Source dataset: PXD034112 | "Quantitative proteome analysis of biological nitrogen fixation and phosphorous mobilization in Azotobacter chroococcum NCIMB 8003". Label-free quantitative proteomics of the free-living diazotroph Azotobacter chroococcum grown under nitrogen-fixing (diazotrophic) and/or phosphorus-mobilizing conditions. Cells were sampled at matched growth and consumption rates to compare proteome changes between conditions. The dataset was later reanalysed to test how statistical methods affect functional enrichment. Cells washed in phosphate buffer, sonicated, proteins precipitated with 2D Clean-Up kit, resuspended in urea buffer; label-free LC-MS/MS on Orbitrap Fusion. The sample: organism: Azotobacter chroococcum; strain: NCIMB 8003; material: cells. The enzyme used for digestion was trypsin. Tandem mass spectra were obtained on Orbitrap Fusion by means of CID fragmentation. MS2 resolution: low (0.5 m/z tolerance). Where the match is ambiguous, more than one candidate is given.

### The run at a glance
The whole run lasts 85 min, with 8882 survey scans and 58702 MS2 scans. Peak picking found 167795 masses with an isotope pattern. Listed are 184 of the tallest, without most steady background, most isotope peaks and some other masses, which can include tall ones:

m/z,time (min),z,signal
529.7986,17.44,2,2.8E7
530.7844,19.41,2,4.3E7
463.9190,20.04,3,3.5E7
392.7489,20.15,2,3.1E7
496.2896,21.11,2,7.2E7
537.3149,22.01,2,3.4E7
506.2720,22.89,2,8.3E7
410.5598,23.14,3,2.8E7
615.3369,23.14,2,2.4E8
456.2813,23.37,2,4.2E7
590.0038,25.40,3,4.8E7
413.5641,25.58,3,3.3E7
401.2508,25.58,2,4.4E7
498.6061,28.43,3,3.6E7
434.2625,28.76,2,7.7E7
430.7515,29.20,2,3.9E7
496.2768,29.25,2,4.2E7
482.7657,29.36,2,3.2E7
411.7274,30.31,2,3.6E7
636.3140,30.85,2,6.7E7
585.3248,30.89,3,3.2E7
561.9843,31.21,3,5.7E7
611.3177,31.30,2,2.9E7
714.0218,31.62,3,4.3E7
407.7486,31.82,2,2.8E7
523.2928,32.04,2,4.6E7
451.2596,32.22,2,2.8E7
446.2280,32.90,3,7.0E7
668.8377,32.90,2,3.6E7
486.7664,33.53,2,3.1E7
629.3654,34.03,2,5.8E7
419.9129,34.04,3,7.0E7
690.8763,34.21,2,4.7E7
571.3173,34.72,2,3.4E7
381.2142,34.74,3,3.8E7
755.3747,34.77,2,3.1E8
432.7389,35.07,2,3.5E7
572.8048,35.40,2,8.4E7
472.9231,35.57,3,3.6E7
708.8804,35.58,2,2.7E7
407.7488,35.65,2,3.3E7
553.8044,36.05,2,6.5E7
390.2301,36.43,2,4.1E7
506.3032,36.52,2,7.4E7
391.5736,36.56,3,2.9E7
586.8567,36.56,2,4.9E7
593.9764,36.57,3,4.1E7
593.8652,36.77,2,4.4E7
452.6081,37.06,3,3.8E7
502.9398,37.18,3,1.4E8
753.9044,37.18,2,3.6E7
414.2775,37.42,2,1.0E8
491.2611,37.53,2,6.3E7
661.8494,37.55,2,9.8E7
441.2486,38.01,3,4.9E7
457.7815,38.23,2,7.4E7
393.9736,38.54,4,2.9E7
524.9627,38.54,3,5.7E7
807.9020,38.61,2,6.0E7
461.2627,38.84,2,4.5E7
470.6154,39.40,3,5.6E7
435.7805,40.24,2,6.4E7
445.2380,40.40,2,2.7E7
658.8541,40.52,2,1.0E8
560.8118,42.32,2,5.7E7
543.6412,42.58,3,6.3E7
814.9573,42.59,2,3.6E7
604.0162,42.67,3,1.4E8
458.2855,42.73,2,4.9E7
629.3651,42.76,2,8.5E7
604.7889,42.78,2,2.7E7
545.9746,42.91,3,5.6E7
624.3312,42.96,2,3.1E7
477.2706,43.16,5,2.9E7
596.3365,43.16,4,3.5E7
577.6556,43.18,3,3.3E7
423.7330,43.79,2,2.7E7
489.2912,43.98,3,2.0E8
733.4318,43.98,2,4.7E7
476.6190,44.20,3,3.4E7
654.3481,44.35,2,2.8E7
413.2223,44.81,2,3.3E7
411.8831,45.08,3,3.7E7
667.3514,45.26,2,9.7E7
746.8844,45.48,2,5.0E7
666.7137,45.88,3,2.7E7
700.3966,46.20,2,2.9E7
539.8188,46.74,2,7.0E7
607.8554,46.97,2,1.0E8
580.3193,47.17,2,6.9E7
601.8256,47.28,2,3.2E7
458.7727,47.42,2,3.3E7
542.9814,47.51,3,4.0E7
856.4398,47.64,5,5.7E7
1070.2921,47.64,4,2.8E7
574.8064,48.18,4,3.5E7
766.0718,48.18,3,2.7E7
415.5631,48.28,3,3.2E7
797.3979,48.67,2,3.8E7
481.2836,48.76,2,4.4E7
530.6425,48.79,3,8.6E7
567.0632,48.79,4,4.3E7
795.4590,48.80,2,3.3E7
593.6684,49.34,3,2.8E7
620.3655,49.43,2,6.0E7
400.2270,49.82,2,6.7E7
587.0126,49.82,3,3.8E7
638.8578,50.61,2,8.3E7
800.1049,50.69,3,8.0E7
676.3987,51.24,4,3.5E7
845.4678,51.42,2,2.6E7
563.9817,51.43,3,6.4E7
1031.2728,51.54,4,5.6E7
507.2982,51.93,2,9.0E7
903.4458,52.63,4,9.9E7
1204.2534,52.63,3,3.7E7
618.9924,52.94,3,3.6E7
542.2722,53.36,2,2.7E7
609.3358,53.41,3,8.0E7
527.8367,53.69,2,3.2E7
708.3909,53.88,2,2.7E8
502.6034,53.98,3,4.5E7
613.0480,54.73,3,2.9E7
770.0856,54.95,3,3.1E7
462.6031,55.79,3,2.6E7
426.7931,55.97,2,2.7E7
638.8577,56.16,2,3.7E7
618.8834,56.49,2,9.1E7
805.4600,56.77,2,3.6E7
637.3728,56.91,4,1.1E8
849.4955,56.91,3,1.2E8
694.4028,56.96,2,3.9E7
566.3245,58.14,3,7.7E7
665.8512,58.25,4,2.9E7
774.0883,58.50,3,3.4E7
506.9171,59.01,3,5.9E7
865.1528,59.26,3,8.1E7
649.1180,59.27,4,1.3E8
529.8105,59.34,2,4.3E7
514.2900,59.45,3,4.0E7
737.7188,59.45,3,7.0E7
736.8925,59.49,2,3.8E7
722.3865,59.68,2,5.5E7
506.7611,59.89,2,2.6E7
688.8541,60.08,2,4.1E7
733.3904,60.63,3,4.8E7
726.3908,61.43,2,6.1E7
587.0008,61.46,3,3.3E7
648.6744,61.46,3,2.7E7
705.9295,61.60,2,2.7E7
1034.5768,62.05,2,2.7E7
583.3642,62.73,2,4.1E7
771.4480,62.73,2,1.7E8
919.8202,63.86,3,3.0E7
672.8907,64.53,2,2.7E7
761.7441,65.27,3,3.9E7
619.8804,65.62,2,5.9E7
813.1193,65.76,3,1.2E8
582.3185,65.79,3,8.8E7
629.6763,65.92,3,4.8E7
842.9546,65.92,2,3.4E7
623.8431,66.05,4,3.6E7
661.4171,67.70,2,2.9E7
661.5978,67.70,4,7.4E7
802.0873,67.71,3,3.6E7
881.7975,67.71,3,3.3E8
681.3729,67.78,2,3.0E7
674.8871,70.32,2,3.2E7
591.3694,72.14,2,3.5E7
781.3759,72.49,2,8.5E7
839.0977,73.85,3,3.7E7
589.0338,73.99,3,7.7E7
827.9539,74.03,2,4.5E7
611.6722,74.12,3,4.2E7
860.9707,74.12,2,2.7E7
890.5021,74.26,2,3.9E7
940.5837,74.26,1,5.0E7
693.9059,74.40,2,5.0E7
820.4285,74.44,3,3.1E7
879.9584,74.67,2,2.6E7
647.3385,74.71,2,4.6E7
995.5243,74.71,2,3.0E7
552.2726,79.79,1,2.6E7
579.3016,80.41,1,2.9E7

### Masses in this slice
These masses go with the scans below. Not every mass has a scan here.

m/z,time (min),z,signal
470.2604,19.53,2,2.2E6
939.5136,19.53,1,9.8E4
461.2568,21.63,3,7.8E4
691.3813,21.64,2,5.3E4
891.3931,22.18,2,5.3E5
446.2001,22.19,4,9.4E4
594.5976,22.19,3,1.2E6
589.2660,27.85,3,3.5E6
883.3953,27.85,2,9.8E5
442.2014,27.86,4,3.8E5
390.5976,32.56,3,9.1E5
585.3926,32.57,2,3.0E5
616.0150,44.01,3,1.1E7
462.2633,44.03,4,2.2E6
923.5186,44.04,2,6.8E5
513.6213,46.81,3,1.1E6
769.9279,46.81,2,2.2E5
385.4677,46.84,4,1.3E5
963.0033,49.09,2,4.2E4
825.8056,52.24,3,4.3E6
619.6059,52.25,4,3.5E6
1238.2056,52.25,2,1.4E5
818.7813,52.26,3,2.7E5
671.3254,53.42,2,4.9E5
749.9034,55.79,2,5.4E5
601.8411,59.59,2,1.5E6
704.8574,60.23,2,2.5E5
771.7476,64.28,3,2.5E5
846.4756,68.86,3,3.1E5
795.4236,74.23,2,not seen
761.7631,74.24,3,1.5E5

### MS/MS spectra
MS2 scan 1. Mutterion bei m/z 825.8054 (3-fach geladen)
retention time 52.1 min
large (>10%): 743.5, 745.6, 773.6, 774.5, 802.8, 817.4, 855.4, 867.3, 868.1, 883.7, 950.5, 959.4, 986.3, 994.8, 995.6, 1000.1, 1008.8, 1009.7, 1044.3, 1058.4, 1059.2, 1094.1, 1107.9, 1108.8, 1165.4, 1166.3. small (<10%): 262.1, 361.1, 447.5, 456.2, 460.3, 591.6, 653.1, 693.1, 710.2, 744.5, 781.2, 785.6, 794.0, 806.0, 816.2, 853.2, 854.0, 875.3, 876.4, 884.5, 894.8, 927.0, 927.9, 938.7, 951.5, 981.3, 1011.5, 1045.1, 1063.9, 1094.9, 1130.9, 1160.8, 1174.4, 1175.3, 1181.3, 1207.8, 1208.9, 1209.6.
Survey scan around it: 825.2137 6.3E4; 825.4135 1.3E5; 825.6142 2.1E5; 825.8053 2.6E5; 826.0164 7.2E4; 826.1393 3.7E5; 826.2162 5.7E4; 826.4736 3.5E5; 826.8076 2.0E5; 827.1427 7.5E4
Top hit: RAVEAPLRQIVANAGGEPSVVVDK
P(correct): 0.99
Alternative assignments: none
Peak identities: 262.1 is y2, 361.1 is y3, 447.5 is b8++, 456.2 is b4, 460.3 is y4, 653.1 is b12++, 710.2 is b13++, 743.5 is y7, 744.5 is y7 M+1, 745.6 is b14++, 802.8 is b16++, 855.4 is y8-NH3, 867.3 is b17++, 927.0 is y18++, 959.4 is b19++, 986.3 is y10, 1008.8 is b20++, 1058.4 is b21++, 1107.9 is b22++, 1165.4 is b23++

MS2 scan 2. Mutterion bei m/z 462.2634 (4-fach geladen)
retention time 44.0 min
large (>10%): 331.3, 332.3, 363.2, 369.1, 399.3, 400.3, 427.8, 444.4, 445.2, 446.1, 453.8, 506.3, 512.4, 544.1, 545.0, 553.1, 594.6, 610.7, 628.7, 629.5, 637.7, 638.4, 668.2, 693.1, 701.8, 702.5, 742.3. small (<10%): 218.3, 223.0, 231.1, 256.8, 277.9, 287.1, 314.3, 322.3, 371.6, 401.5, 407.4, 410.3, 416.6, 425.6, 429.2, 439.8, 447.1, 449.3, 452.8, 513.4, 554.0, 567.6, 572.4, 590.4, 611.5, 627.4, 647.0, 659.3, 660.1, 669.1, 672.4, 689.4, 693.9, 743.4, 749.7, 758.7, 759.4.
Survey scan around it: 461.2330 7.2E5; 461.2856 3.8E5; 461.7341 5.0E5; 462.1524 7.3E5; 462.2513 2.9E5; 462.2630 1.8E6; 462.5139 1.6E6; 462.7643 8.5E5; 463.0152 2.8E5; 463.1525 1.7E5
Top hit: REILDDPKYGSQILAK
P(correct): 0.99
Alternative assignments: none
Peak identities: 218.3 is y2, 331.3 is y3, 369.1 is y10+++, 399.3 is b3, 400.3 is b3 M+1, 444.4 is y4, 506.3 is b13+++, 512.4 is b4, 544.1 is y10-H2O++ or b14+++, 553.1 is y10++, 572.4 is y5, 594.6 is b10++, 610.7 is y11++, 627.4 is b5, 668.2 is y12++, 693.1 is b12-H2O++, 701.8 is b12++, 742.3 is b6, 743.4 is b6 M+1, 758.7 is b13++

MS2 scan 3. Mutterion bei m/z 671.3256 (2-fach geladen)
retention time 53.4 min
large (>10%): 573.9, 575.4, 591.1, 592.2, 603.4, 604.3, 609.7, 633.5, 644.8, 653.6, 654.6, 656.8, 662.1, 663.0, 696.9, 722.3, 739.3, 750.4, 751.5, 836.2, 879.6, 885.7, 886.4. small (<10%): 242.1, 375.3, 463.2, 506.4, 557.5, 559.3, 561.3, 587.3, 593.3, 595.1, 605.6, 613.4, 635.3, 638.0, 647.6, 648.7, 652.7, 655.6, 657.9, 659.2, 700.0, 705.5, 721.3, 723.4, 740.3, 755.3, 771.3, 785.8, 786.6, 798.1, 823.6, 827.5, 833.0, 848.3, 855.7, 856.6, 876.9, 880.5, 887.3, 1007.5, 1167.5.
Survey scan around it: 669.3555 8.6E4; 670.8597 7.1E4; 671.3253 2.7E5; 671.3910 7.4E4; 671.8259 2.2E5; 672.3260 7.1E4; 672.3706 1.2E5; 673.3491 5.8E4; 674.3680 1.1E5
Top hit: YGNQEFPMSIR
P(correct): 0.99
Alternative assignments: none
Peak identities: 375.3 is y3, 463.2 is b4, 506.4 is y4, 561.3 is y9++, 592.2 is b5, 603.4 is y5, 604.3 is y5 M+1, 721.3 is b6-H2O, 722.3 is b6-NH3, 723.4 is b6-NH3 M+1, 739.3 is b6, 740.3 is b6 M+1, 750.4 is y6, 751.5 is y6 M+1, 879.6 is y7, 880.5 is y7 M+1, 1007.5 is y8, 1167.5 is b10

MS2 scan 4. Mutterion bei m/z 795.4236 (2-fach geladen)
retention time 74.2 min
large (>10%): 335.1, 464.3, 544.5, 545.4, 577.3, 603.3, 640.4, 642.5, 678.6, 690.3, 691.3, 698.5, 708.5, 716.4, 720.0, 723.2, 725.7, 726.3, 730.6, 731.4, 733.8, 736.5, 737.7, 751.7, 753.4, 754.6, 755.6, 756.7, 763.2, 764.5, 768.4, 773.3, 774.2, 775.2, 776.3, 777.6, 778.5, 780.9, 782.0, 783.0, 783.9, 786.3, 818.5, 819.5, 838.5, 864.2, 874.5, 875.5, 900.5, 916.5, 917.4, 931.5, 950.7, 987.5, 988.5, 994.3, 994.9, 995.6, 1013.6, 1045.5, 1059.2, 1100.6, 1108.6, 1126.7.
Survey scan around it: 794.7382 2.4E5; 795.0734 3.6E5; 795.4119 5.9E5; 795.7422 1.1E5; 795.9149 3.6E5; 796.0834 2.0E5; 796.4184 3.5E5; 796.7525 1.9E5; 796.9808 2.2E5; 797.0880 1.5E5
Top hit: NFEVLIEEAGLAER
P(correct): 0.90
Alternative assignments: none
Peak identities: 545.4 is y5, 603.3 is b5, 698.5 is b6-H2O, 716.4 is b6, 874.5 is y8, 875.5 is y8 M+1, 987.5 is y9, 988.5 is y9 M+1, 1045.5 is b9, 1100.6 is y10

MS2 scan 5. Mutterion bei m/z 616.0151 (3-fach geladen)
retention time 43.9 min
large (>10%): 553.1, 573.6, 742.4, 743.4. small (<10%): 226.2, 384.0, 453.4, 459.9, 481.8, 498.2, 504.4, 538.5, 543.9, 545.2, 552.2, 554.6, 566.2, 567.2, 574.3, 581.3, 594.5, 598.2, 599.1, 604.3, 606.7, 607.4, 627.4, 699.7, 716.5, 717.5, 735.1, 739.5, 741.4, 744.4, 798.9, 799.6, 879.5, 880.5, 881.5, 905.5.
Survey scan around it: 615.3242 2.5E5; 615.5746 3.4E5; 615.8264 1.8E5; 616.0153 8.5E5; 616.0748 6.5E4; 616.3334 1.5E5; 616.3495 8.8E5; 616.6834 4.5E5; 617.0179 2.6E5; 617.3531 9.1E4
The same neutral mass as scan 2, in a different charge state and at about the same time. Shared peaks include that scan's b5, b6 and y10++.
Top hit: REILDDPKYGSQILAK
P(correct): 0.90
Alternative assignments: none
Peak identities: 553.1 is y10++, 627.4 is b5, 716.5 is y7, 717.5 is y7 M+1, 742.4 is b6, 743.4 is b6 M+1, 879.5 is y8, 880.5 is y8 M+1

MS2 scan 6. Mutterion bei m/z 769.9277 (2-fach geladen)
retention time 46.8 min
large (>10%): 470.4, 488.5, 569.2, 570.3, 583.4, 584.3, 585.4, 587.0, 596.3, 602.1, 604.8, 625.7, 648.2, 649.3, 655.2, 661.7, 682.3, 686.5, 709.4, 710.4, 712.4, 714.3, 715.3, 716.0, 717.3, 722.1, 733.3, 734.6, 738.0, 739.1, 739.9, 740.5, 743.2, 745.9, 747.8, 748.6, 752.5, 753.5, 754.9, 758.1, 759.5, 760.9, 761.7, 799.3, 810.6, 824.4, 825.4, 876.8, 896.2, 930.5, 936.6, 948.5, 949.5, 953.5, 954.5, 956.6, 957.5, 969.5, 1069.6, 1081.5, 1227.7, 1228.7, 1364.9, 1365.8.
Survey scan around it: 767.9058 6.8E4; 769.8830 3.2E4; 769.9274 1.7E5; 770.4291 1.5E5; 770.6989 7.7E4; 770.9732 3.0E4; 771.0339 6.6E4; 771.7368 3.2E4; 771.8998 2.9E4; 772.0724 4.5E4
Top hit: SLLRDEIEATVHR
P(correct): 0.99
Alternative assignments: none
Peak identities: 470.4 is b4, 583.4 is y5, 584.3 is y5 M+1, 585.4 is b5, 712.4 is y6, 714.3 is b6, 760.9 is parent-H2O++, 825.4 is y7, 954.5 is y8, 956.6 is b8, 957.5 is b8 M+1, 1069.6 is y9, 1227.7 is b11, 1228.7 is b11 M+1, 1364.9 is b12, 1365.8 is b12 M+1

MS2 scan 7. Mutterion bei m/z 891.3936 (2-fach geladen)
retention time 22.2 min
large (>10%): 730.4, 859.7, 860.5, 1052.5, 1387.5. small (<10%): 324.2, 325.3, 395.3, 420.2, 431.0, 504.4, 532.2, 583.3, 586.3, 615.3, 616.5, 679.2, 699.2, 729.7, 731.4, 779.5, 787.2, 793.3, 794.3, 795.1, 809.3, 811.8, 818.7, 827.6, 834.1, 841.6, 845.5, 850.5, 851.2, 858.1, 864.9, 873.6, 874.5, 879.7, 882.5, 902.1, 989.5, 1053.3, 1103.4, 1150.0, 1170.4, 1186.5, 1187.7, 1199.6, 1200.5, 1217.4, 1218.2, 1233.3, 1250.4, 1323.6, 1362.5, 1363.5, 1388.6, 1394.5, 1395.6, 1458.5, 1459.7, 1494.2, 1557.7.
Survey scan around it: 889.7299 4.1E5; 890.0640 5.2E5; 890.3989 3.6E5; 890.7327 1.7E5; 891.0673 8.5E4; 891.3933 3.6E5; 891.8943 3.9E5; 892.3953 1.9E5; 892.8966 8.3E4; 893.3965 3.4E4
Top hit: SHVAHM[Oxidation]NSGDFYGSEK
P(correct): 0.99
Alternative assignments: none
Peak identities: 324.2 is b3, 395.3 is b4, 420.2 is y4, 532.2 is b5, 583.3 is y5, 679.2 is b6, 730.4 is y6, 731.4 is y6 M+1, 779.5 is y14++, 793.3 is b7, 845.5 is y7, 989.5 is y9, 1052.5 is b10, 1053.3 is b10 M+1, 1103.4 is y10, 1199.6 is b11, 1200.5 is b11 M+1, 1250.4 is y11, 1362.5 is b12, 1363.5 is b12 M+1, 1387.5 is y12, 1388.6 is y12 M+1, 1458.5 is y13, 1557.7 is y14

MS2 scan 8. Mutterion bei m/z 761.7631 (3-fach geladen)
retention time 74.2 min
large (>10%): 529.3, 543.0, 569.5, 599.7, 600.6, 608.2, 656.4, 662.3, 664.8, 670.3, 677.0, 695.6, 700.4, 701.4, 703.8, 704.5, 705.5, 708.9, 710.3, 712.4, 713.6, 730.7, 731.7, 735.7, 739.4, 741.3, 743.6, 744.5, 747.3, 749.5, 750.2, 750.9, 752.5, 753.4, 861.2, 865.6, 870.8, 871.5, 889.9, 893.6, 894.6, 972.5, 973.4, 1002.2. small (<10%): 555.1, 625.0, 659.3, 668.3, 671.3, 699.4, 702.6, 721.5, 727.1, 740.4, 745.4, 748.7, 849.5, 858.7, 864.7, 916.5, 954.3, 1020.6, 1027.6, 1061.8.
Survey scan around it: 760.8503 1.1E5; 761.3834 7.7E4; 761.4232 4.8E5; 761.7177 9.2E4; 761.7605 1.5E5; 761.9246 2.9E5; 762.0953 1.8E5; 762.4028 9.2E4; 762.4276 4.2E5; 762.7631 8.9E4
Top hit: no reliable match

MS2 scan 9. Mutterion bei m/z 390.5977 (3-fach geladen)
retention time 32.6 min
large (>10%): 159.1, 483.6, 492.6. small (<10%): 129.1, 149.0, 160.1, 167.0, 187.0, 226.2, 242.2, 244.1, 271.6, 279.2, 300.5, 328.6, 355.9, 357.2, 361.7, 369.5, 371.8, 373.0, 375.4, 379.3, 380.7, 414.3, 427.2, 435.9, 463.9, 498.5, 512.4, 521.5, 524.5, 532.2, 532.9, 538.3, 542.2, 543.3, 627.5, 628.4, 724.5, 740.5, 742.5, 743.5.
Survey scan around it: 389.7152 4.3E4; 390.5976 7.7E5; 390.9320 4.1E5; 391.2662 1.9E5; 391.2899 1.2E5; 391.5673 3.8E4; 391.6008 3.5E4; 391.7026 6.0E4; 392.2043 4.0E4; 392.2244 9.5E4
Top hit: SVLKSIGKLPK
P(correct): 0.99
Alternative assignments: none
Peak identities: 129.1 is y1-H2O, 159.1 is a2, 187.0 is b2, 357.2 is y3, 435.9 is y8++, 483.6 is y9-H2O++ or y9-NH3++, 492.6 is y9++, 742.5 is y7

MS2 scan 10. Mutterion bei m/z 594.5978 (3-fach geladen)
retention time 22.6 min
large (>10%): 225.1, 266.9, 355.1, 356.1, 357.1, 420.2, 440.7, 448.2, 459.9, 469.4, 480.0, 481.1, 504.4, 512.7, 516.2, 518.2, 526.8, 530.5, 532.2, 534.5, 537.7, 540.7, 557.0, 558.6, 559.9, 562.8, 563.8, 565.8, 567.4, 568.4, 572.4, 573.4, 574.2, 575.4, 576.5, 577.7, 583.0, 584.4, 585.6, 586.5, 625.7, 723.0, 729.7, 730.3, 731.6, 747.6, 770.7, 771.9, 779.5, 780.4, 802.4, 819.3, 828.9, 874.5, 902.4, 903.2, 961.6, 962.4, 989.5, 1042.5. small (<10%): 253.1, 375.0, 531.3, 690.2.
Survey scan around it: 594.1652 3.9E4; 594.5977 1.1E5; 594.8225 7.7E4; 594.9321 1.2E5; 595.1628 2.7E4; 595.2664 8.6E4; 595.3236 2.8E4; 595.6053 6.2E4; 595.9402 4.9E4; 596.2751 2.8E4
The same neutral mass as scan 7, in a different charge state and at about the same time. Recurring here: that scan's b5, y4, y5, y6, y9 and y14++.
Top hit: SHVAHM[Oxidation]NSGDFYGSEK
P(correct): 0.99
Alternative assignments: none
Peak identities: 225.1 is b2, 266.9 is b5++, 420.2 is y4, 440.7 is b8++, 469.4 is b9++, 526.8 is b10++, 532.2 is b5, 565.8 is y15+++, 583.0 is y5, 625.7 is y11++, 729.7 is y13++, 730.3 is y6, 779.5 is y14++, 902.4 is y8, 903.2 is y8 M+1, 989.5 is y9

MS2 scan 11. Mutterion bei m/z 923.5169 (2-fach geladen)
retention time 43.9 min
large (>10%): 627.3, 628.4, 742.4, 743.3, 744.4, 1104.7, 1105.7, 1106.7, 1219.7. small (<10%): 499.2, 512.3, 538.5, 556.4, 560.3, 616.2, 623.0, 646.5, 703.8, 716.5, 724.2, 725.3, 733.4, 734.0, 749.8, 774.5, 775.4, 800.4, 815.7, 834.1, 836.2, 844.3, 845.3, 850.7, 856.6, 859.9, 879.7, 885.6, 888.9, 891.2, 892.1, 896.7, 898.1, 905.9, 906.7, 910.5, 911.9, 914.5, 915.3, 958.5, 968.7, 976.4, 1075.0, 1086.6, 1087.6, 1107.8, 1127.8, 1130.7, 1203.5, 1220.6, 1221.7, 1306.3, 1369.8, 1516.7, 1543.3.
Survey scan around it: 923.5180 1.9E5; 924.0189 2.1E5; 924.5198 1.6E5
Same neutral mass as scan 5, in a different charge state and at about the same time. Recurring here: that scan's b5, b6 and y7.
Top hit: REILDDPKYGSQILAK
P(correct): 0.99
Alternative assignments: none
Peak identities: 512.3 is b4, 627.3 is b5, 628.4 is b5 M+1, 716.5 is y7, 725.3 is b6-NH3, 742.4 is b6, 743.3 is b6 M+1, 850.7 is b15++, 914.5 is parent-H2O++, 1086.6 is y10-H2O, 1104.7 is y10, 1105.7 is y10 M+1, 1130.7 is b9, 1219.7 is y11, 1220.6 is y11 M+1

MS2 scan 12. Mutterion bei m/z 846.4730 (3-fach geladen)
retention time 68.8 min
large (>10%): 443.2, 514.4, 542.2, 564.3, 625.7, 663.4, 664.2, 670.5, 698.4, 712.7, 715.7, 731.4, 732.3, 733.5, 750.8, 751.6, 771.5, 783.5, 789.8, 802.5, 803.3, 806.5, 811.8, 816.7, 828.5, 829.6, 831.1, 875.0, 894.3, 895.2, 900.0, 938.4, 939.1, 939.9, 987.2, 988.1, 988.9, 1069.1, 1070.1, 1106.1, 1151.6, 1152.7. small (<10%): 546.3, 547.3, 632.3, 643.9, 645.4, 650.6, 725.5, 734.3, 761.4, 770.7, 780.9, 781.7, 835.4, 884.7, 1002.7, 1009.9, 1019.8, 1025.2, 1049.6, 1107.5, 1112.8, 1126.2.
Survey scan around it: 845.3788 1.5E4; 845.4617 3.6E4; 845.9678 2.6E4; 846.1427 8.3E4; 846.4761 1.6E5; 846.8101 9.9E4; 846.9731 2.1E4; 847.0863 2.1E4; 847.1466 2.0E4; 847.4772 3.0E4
Top hit: ASELYVSPGLALATPALQ[Deamidated]TAAAHGVK
P(correct): 0.35
Alternative assignments: none
Peak identities: 564.3 is b5, 645.4 is b6-H2O, 663.4 is b6, 725.5 is y15++, 771.5 is b16++, 894.3 is y19++, 938.4 is y20++, 1049.6 is b22++ or y11-H2O, 1069.1 is y22++

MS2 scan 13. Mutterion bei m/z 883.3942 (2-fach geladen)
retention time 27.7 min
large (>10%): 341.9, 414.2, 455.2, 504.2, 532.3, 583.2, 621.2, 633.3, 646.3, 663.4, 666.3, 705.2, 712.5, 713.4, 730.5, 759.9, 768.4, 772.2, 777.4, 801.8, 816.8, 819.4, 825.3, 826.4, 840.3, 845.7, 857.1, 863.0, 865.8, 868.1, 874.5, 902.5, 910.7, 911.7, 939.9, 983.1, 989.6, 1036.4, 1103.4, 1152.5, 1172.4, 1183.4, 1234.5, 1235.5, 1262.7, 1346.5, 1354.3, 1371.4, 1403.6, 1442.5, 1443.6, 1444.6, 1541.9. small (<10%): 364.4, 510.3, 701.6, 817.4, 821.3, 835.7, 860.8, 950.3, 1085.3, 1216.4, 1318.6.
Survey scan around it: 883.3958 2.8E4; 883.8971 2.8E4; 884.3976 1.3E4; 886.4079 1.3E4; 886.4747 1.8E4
Relative to scan 10, the neutral mass is about 16.00 Da lighter. Shared peaks include scan 10's b5, y5, y6, y8 and y9.
Top hit: SHVAHMNSGDFYGSEK
P(correct): 0.99
Alternative assignments: none
Peak identities: 504.2 is a5, 532.3 is b5, 583.2 is y5, 663.4 is b6, 730.5 is y6, 777.4 is b7, 845.7 is y7, 874.5 is parent-H2O++, 902.5 is y8, 989.6 is y9, 1036.4 is b10, 1103.4 is y10, 1183.4 is b11, 1216.4 is y11-H2O, 1234.5 is y11, 1235.5 is y11 M+1, 1346.5 is b12, 1371.4 is y12, 1403.6 is b13, 1442.5 is y13, 1443.6 is y13 M+1, 1541.9 is y14

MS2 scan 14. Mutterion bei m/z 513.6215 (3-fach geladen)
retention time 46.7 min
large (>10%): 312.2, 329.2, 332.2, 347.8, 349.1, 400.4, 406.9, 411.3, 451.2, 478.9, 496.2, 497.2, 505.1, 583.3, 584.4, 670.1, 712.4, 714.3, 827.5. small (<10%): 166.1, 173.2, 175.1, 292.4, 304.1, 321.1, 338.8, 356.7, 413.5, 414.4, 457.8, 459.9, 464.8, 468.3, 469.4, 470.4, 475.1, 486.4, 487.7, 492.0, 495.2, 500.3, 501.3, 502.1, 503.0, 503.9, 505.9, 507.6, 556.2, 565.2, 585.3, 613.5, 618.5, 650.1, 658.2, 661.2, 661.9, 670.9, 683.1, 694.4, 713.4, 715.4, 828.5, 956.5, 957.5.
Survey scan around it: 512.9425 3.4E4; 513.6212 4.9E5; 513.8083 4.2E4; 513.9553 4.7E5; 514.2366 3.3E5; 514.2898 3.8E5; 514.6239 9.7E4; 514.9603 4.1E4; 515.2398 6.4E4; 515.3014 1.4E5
Same neutral mass as scan 6, in a different charge state and at about the same time. The peaks in common include that scan's b6, b8, y5 and y6.
Top hit: SLLRDEIEATVHR
P(correct): 0.99
Alternative assignments: none
Peak identities: 173.2 is a2, 175.1 is y1, 312.2 is y2, 347.8 is y6-H2O++, 349.1 is b6-H2O++ or b6-NH3++, 411.3 is y3, 478.9 is b8++, 583.3 is y5, 584.4 is y5 M+1, 613.5 is y10++, 670.1 is y11++, 683.1 is b12++, 712.4 is y6, 713.4 is y6 M+1, 714.3 is b6, 715.4 is b6 M+1, 827.5 is b7, 828.5 is b7 M+1, 956.5 is b8

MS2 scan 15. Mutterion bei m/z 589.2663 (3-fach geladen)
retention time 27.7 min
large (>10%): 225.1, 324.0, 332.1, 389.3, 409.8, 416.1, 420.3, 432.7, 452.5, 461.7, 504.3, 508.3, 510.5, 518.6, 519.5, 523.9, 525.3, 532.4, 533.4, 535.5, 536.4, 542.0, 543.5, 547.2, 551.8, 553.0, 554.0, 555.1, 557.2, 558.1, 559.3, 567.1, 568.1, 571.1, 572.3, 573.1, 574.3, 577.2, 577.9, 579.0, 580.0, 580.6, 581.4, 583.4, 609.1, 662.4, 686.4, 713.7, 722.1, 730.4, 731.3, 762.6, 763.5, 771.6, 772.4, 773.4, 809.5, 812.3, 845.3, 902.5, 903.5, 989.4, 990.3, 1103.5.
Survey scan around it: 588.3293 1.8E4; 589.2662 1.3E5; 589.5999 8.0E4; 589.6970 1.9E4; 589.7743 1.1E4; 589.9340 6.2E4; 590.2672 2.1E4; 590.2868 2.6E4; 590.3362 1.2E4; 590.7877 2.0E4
Same neutral mass as scan 13, at another charge and at about the same time. The peaks in common include that scan's b5, y5, y6, y7, y8, y9 and y10.
Top hit: SHVAHMNSGDFYGSEK
P(correct): 0.99
Alternative assignments: none
Peak identities: 225.1 is b2, 324.0 is b3, 332.1 is b6++, 389.3 is b7++, 420.3 is y4, 432.7 is b8++, 518.6 is b10++, 532.4 is b5, 583.4 is y5, 686.4 is y12++, 722.1 is y13++, 730.4 is y6, 731.3 is y6 M+1, 771.6 is y14++, 845.3 is y7, 902.5 is y8, 989.4 is y9, 1103.5 is y10

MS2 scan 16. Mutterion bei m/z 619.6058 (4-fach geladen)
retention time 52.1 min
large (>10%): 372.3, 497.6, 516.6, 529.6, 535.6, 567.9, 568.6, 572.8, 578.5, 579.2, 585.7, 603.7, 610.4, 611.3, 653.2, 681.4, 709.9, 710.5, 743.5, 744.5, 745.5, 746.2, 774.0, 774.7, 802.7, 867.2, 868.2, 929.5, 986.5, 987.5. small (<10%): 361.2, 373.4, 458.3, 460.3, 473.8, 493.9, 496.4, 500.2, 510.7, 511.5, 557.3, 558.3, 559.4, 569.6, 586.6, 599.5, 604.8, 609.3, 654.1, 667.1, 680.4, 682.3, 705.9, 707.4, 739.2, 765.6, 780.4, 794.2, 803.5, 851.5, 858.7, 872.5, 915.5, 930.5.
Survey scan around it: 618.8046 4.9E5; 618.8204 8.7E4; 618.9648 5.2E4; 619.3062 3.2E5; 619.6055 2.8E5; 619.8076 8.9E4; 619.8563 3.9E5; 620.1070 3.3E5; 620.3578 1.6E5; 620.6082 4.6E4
Same neutral mass as scan 1, in a different charge state and at about the same time. The peaks in common include scan 1's b12++, b13++, b16++, b17++, y3, y4, y7 and y10.
Top hit: RAVEAPLRQIVANAGGEPSVVVDK
P(correct): 0.99
Alternative assignments: none
Peak identities: 361.2 is y3, 372.3 is y7++, 460.3 is y4, 493.9 is y10++, 497.6 is b14+++, 511.5 is b9++, 516.6 is b15+++, 535.6 is b16+++, 567.9 is b10++, 653.2 is b12++, 709.9 is b13++, 743.5 is y7, 744.5 is y7 M+1, 774.0 is b15++ or y23+++, 802.7 is b16++, 867.2 is b17++, 872.5 is y8, 915.5 is b18++, 929.5 is y9, 930.5 is y9 M+1, 986.5 is y10, 987.5 is y10 M+1

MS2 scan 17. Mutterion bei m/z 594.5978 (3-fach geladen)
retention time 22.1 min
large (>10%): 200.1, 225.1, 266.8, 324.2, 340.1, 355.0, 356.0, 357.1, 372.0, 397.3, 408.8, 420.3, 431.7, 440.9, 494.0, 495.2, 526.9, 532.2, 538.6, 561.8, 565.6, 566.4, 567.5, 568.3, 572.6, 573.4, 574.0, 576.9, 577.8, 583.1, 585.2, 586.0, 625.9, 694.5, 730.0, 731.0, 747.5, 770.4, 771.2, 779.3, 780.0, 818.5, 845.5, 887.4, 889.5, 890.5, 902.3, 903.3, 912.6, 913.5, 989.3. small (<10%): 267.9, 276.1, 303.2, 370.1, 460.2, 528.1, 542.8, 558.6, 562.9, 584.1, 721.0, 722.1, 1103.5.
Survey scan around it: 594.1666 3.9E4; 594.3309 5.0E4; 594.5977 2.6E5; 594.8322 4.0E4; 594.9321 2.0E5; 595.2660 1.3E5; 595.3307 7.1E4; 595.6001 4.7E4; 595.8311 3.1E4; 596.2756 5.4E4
The same precursor as scan 10. Recurring here: that scan's b10++, y4, y5, y8, y9, y11++, y13++ and y14++.
Top hit: SHVAHM[Oxidation]NSGDFYGSEK
P(correct): 0.99
Alternative assignments: none
Peak identities: 225.1 is b2, 266.8 is b5++, 276.1 is y2, 324.2 is b3, 340.1 is b6++, 397.3 is b7++, 420.3 is y4, 440.9 is b8++, 526.9 is b10++, 532.2 is b5, 583.1 is y5, 584.1 is y5 M+1, 625.9 is y11++, 694.5 is y12++, 730.0 is y13++, 779.3 is y14++, 818.5 is b15++, 845.5 is y7, 902.3 is y8, 903.3 is y8 M+1, 989.3 is y9, 1103.5 is y10

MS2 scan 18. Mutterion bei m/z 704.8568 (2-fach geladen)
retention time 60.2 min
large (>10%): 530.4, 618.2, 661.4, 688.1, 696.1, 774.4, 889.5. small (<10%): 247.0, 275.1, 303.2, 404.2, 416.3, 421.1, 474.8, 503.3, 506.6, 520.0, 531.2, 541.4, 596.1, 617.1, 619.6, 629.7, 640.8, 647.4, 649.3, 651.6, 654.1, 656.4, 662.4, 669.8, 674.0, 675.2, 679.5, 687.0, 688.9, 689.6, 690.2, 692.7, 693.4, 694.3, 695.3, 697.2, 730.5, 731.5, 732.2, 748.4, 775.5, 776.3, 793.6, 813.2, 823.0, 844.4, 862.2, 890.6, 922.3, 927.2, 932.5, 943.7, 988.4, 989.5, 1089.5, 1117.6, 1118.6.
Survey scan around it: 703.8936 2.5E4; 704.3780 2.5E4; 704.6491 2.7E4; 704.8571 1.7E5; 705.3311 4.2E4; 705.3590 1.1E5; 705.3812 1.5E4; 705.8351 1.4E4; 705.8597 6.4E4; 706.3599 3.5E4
Top hit: QYEVDIMNLQR
P(correct): 0.99
Alternative assignments: none
Peak identities: 275.1 is b2-NH3, 303.2 is y2, 404.2 is b3-NH3, 416.3 is y3, 421.1 is b3, 503.3 is b4-NH3, 530.4 is y4, 531.2 is y4 M+1, 618.2 is b5-NH3, 661.4 is y5, 662.4 is y5 M+1, 696.1 is parent-H2O++, 748.4 is b6, 774.4 is y6, 775.5 is y6 M+1, 889.5 is y7, 890.6 is y7 M+1, 1089.5 is b9-NH3, 1117.6 is y9, 1118.6 is y9 M+1

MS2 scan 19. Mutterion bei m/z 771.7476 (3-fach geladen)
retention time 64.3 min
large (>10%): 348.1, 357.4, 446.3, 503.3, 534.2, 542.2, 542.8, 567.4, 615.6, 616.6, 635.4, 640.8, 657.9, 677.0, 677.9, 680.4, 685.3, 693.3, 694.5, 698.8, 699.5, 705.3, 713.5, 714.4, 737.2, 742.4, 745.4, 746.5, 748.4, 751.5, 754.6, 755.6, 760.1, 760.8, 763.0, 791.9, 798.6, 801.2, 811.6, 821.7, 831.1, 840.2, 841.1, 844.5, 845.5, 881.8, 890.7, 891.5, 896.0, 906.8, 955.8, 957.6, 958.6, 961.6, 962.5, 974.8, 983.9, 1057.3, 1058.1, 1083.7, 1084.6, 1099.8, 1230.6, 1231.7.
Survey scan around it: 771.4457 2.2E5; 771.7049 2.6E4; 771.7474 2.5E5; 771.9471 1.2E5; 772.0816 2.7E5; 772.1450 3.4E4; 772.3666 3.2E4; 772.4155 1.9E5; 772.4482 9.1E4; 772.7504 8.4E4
Top hit: AEFWTGLRPATPDGTPIVGATR
P(correct): 0.99
Alternative assignments: none
Peak identities: 348.1 is b3, 357.4 is y7++, 503.3 is y5, 534.2 is b4, 542.2 is y11++, 635.4 is b5, 677.0 is y14++, 705.3 is y20+++, 713.5 is y7, 714.4 is y7 M+1, 748.4 is y21+++, 801.2 is b15++, 811.6 is y16++, 840.2 is y17++, 890.7 is y18++, 955.8 is b18++, 961.6 is b8, 962.5 is b8 M+1, 983.9 is y19++, 1057.3 is y20++, 1083.7 is y11, 1084.6 is y11 M+1, 1230.6 is b11

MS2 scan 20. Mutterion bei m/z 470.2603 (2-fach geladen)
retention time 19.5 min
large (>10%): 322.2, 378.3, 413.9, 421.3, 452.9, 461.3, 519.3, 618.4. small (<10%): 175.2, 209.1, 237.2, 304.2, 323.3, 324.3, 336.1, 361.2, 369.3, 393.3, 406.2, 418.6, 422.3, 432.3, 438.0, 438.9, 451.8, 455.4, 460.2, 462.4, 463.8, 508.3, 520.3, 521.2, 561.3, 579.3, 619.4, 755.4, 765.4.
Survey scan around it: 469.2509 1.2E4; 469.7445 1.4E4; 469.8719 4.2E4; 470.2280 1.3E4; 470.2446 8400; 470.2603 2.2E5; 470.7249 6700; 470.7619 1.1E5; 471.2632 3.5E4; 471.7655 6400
Top hit: LAHVSAGER
P(correct): 0.99
Alternative assignments: none
Peak identities: 322.2 is b3, 361.2 is y3, 378.3 is y7++, 393.3 is a4, 413.9 is y8++, 421.3 is b4, 422.3 is b4 M+1, 432.3 is y4, 461.3 is parent-H2O++, 508.3 is b5, 519.3 is y5, 520.3 is y5 M+1, 579.3 is b6, 618.4 is y6, 755.4 is y7, 765.4 is b8

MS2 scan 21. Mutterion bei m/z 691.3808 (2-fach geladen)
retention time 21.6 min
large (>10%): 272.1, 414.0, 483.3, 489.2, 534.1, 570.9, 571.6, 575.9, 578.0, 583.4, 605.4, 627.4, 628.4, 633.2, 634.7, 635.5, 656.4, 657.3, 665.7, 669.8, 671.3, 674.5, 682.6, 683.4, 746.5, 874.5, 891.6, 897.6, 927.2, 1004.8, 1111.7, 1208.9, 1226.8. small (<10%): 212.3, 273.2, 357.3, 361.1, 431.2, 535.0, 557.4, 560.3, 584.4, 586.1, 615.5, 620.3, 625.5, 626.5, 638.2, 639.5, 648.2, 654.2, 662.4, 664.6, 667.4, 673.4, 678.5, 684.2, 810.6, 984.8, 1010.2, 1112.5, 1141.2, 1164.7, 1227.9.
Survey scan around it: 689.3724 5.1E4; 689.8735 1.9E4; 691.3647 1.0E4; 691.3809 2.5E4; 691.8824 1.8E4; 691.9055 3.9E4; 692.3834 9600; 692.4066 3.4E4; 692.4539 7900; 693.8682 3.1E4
Top hit: LKHEQIVC[Carbamidomethyl]AQR
P(correct): 0.85
Alternative assignments: none
Peak identities: 361.1 is b3-H2O, 534.1 is y4, 535.0 is y4 M+1, 570.9 is y9++, 633.2 is y5, 634.7 is y10++, 682.6 is parent-H2O++, 746.5 is y6, 874.5 is y7

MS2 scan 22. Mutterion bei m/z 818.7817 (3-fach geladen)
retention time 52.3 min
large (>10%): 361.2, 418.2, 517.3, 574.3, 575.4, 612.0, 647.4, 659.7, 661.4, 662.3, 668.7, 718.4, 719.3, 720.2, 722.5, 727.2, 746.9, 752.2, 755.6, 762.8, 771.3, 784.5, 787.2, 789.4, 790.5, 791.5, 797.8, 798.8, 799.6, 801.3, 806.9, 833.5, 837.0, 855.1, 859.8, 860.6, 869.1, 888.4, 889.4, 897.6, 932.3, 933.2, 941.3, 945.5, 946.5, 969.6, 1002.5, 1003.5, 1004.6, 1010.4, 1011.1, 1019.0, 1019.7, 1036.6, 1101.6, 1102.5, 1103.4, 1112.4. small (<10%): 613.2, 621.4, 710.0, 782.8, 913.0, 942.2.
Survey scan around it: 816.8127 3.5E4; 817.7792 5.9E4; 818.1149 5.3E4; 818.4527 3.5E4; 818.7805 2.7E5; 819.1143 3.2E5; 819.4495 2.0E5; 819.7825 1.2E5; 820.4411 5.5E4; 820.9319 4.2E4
Top hit: IEGTKTPIGAGAGSIVGGVAGSGVGEGR
P(correct): 0.99
Alternative assignments: none
Peak identities: 361.2 is y3, 418.2 is y4, 517.3 is y5, 574.3 is y6, 575.4 is y6 M+1, 612.0 is b14-H2O++, 661.4 is y7, 662.3 is y7 M+1, 718.4 is y8, 719.3 is y8 M+1, 755.6 is b17++, 789.4 is y9, 790.5 is y9 M+1, 833.5 is b19++, 869.1 is b20++, 897.6 is b9 or b21++, 913.0 is y22++, 941.3 is b22++, 945.5 is y11, 946.5 is y11 M+1, 969.6 is b23++, 1002.5 is y12, 1003.5 is y12 M+1, 1101.6 is y13, 1112.4 is b26++

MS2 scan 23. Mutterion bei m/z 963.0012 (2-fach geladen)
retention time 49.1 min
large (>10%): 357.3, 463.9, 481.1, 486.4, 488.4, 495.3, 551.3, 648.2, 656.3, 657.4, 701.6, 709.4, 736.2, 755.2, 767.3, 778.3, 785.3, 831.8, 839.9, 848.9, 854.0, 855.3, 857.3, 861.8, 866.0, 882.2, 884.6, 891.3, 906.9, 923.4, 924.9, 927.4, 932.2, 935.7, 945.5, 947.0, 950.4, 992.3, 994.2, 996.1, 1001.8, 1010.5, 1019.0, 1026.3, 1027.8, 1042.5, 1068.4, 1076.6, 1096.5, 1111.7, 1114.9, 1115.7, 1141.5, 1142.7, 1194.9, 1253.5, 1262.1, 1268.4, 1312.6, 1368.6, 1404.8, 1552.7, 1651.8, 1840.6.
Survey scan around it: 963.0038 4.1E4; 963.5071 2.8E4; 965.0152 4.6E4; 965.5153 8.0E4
Top hit: GASQAAADINAAGGINGEPIK
P(correct): 0.90
Alternative assignments: none
Peak identities: 357.3 is y3, 486.4 is y4 or b6, 657.4 is y6, 767.3 is b9-H2O, 785.3 is b9, 855.3 is y18++, 884.6 is y9, 1253.5 is y13, 1268.4 is b15, 1368.6 is y14

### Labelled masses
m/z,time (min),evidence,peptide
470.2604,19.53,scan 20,LAHVSAGER
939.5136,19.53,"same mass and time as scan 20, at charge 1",LAHVSAGER
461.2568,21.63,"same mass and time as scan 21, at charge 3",LKHEQIVC[Carbamidomethyl]AQR
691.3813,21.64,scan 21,LKHEQIVC[Carbamidomethyl]AQR
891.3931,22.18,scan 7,SHVAHM[Oxidation]NSGDFYGSEK
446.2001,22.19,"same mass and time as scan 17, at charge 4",SHVAHM[Oxidation]NSGDFYGSEK
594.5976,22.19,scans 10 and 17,SHVAHM[Oxidation]NSGDFYGSEK
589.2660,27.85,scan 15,SHVAHMNSGDFYGSEK
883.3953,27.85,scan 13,SHVAHMNSGDFYGSEK
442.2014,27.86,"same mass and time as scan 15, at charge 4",SHVAHMNSGDFYGSEK
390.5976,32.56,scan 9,SVLKSIGKLPK
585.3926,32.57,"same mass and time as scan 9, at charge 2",SVLKSIGKLPK
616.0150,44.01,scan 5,REILDDPKYGSQILAK
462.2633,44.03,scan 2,REILDDPKYGSQILAK
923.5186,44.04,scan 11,REILDDPKYGSQILAK
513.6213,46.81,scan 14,SLLRDEIEATVHR
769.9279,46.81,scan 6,SLLRDEIEATVHR
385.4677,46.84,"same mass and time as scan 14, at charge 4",SLLRDEIEATVHR
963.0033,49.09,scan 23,GASQAAADINAAGGINGEPIK
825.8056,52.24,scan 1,RAVEAPLRQIVANAGGEPSVVVDK
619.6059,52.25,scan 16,RAVEAPLRQIVANAGGEPSVVVDK
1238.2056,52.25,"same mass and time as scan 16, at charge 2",RAVEAPLRQIVANAGGEPSVVVDK
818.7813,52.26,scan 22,IEGTKTPIGAGAGSIVGGVAGSGVGEGR
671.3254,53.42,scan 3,YGNQEFPMSIR
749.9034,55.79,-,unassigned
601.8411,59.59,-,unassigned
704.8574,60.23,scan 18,QYEVDIMNLQR
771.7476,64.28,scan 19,AEFWTGLRPATPDGTPIVGATR
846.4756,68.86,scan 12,ASELYVSPGLALATPALQ[Deamidated]TAAAHGVK (only a guess)
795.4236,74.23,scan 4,NFEVLIEEAGLAER
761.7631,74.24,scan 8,unassigned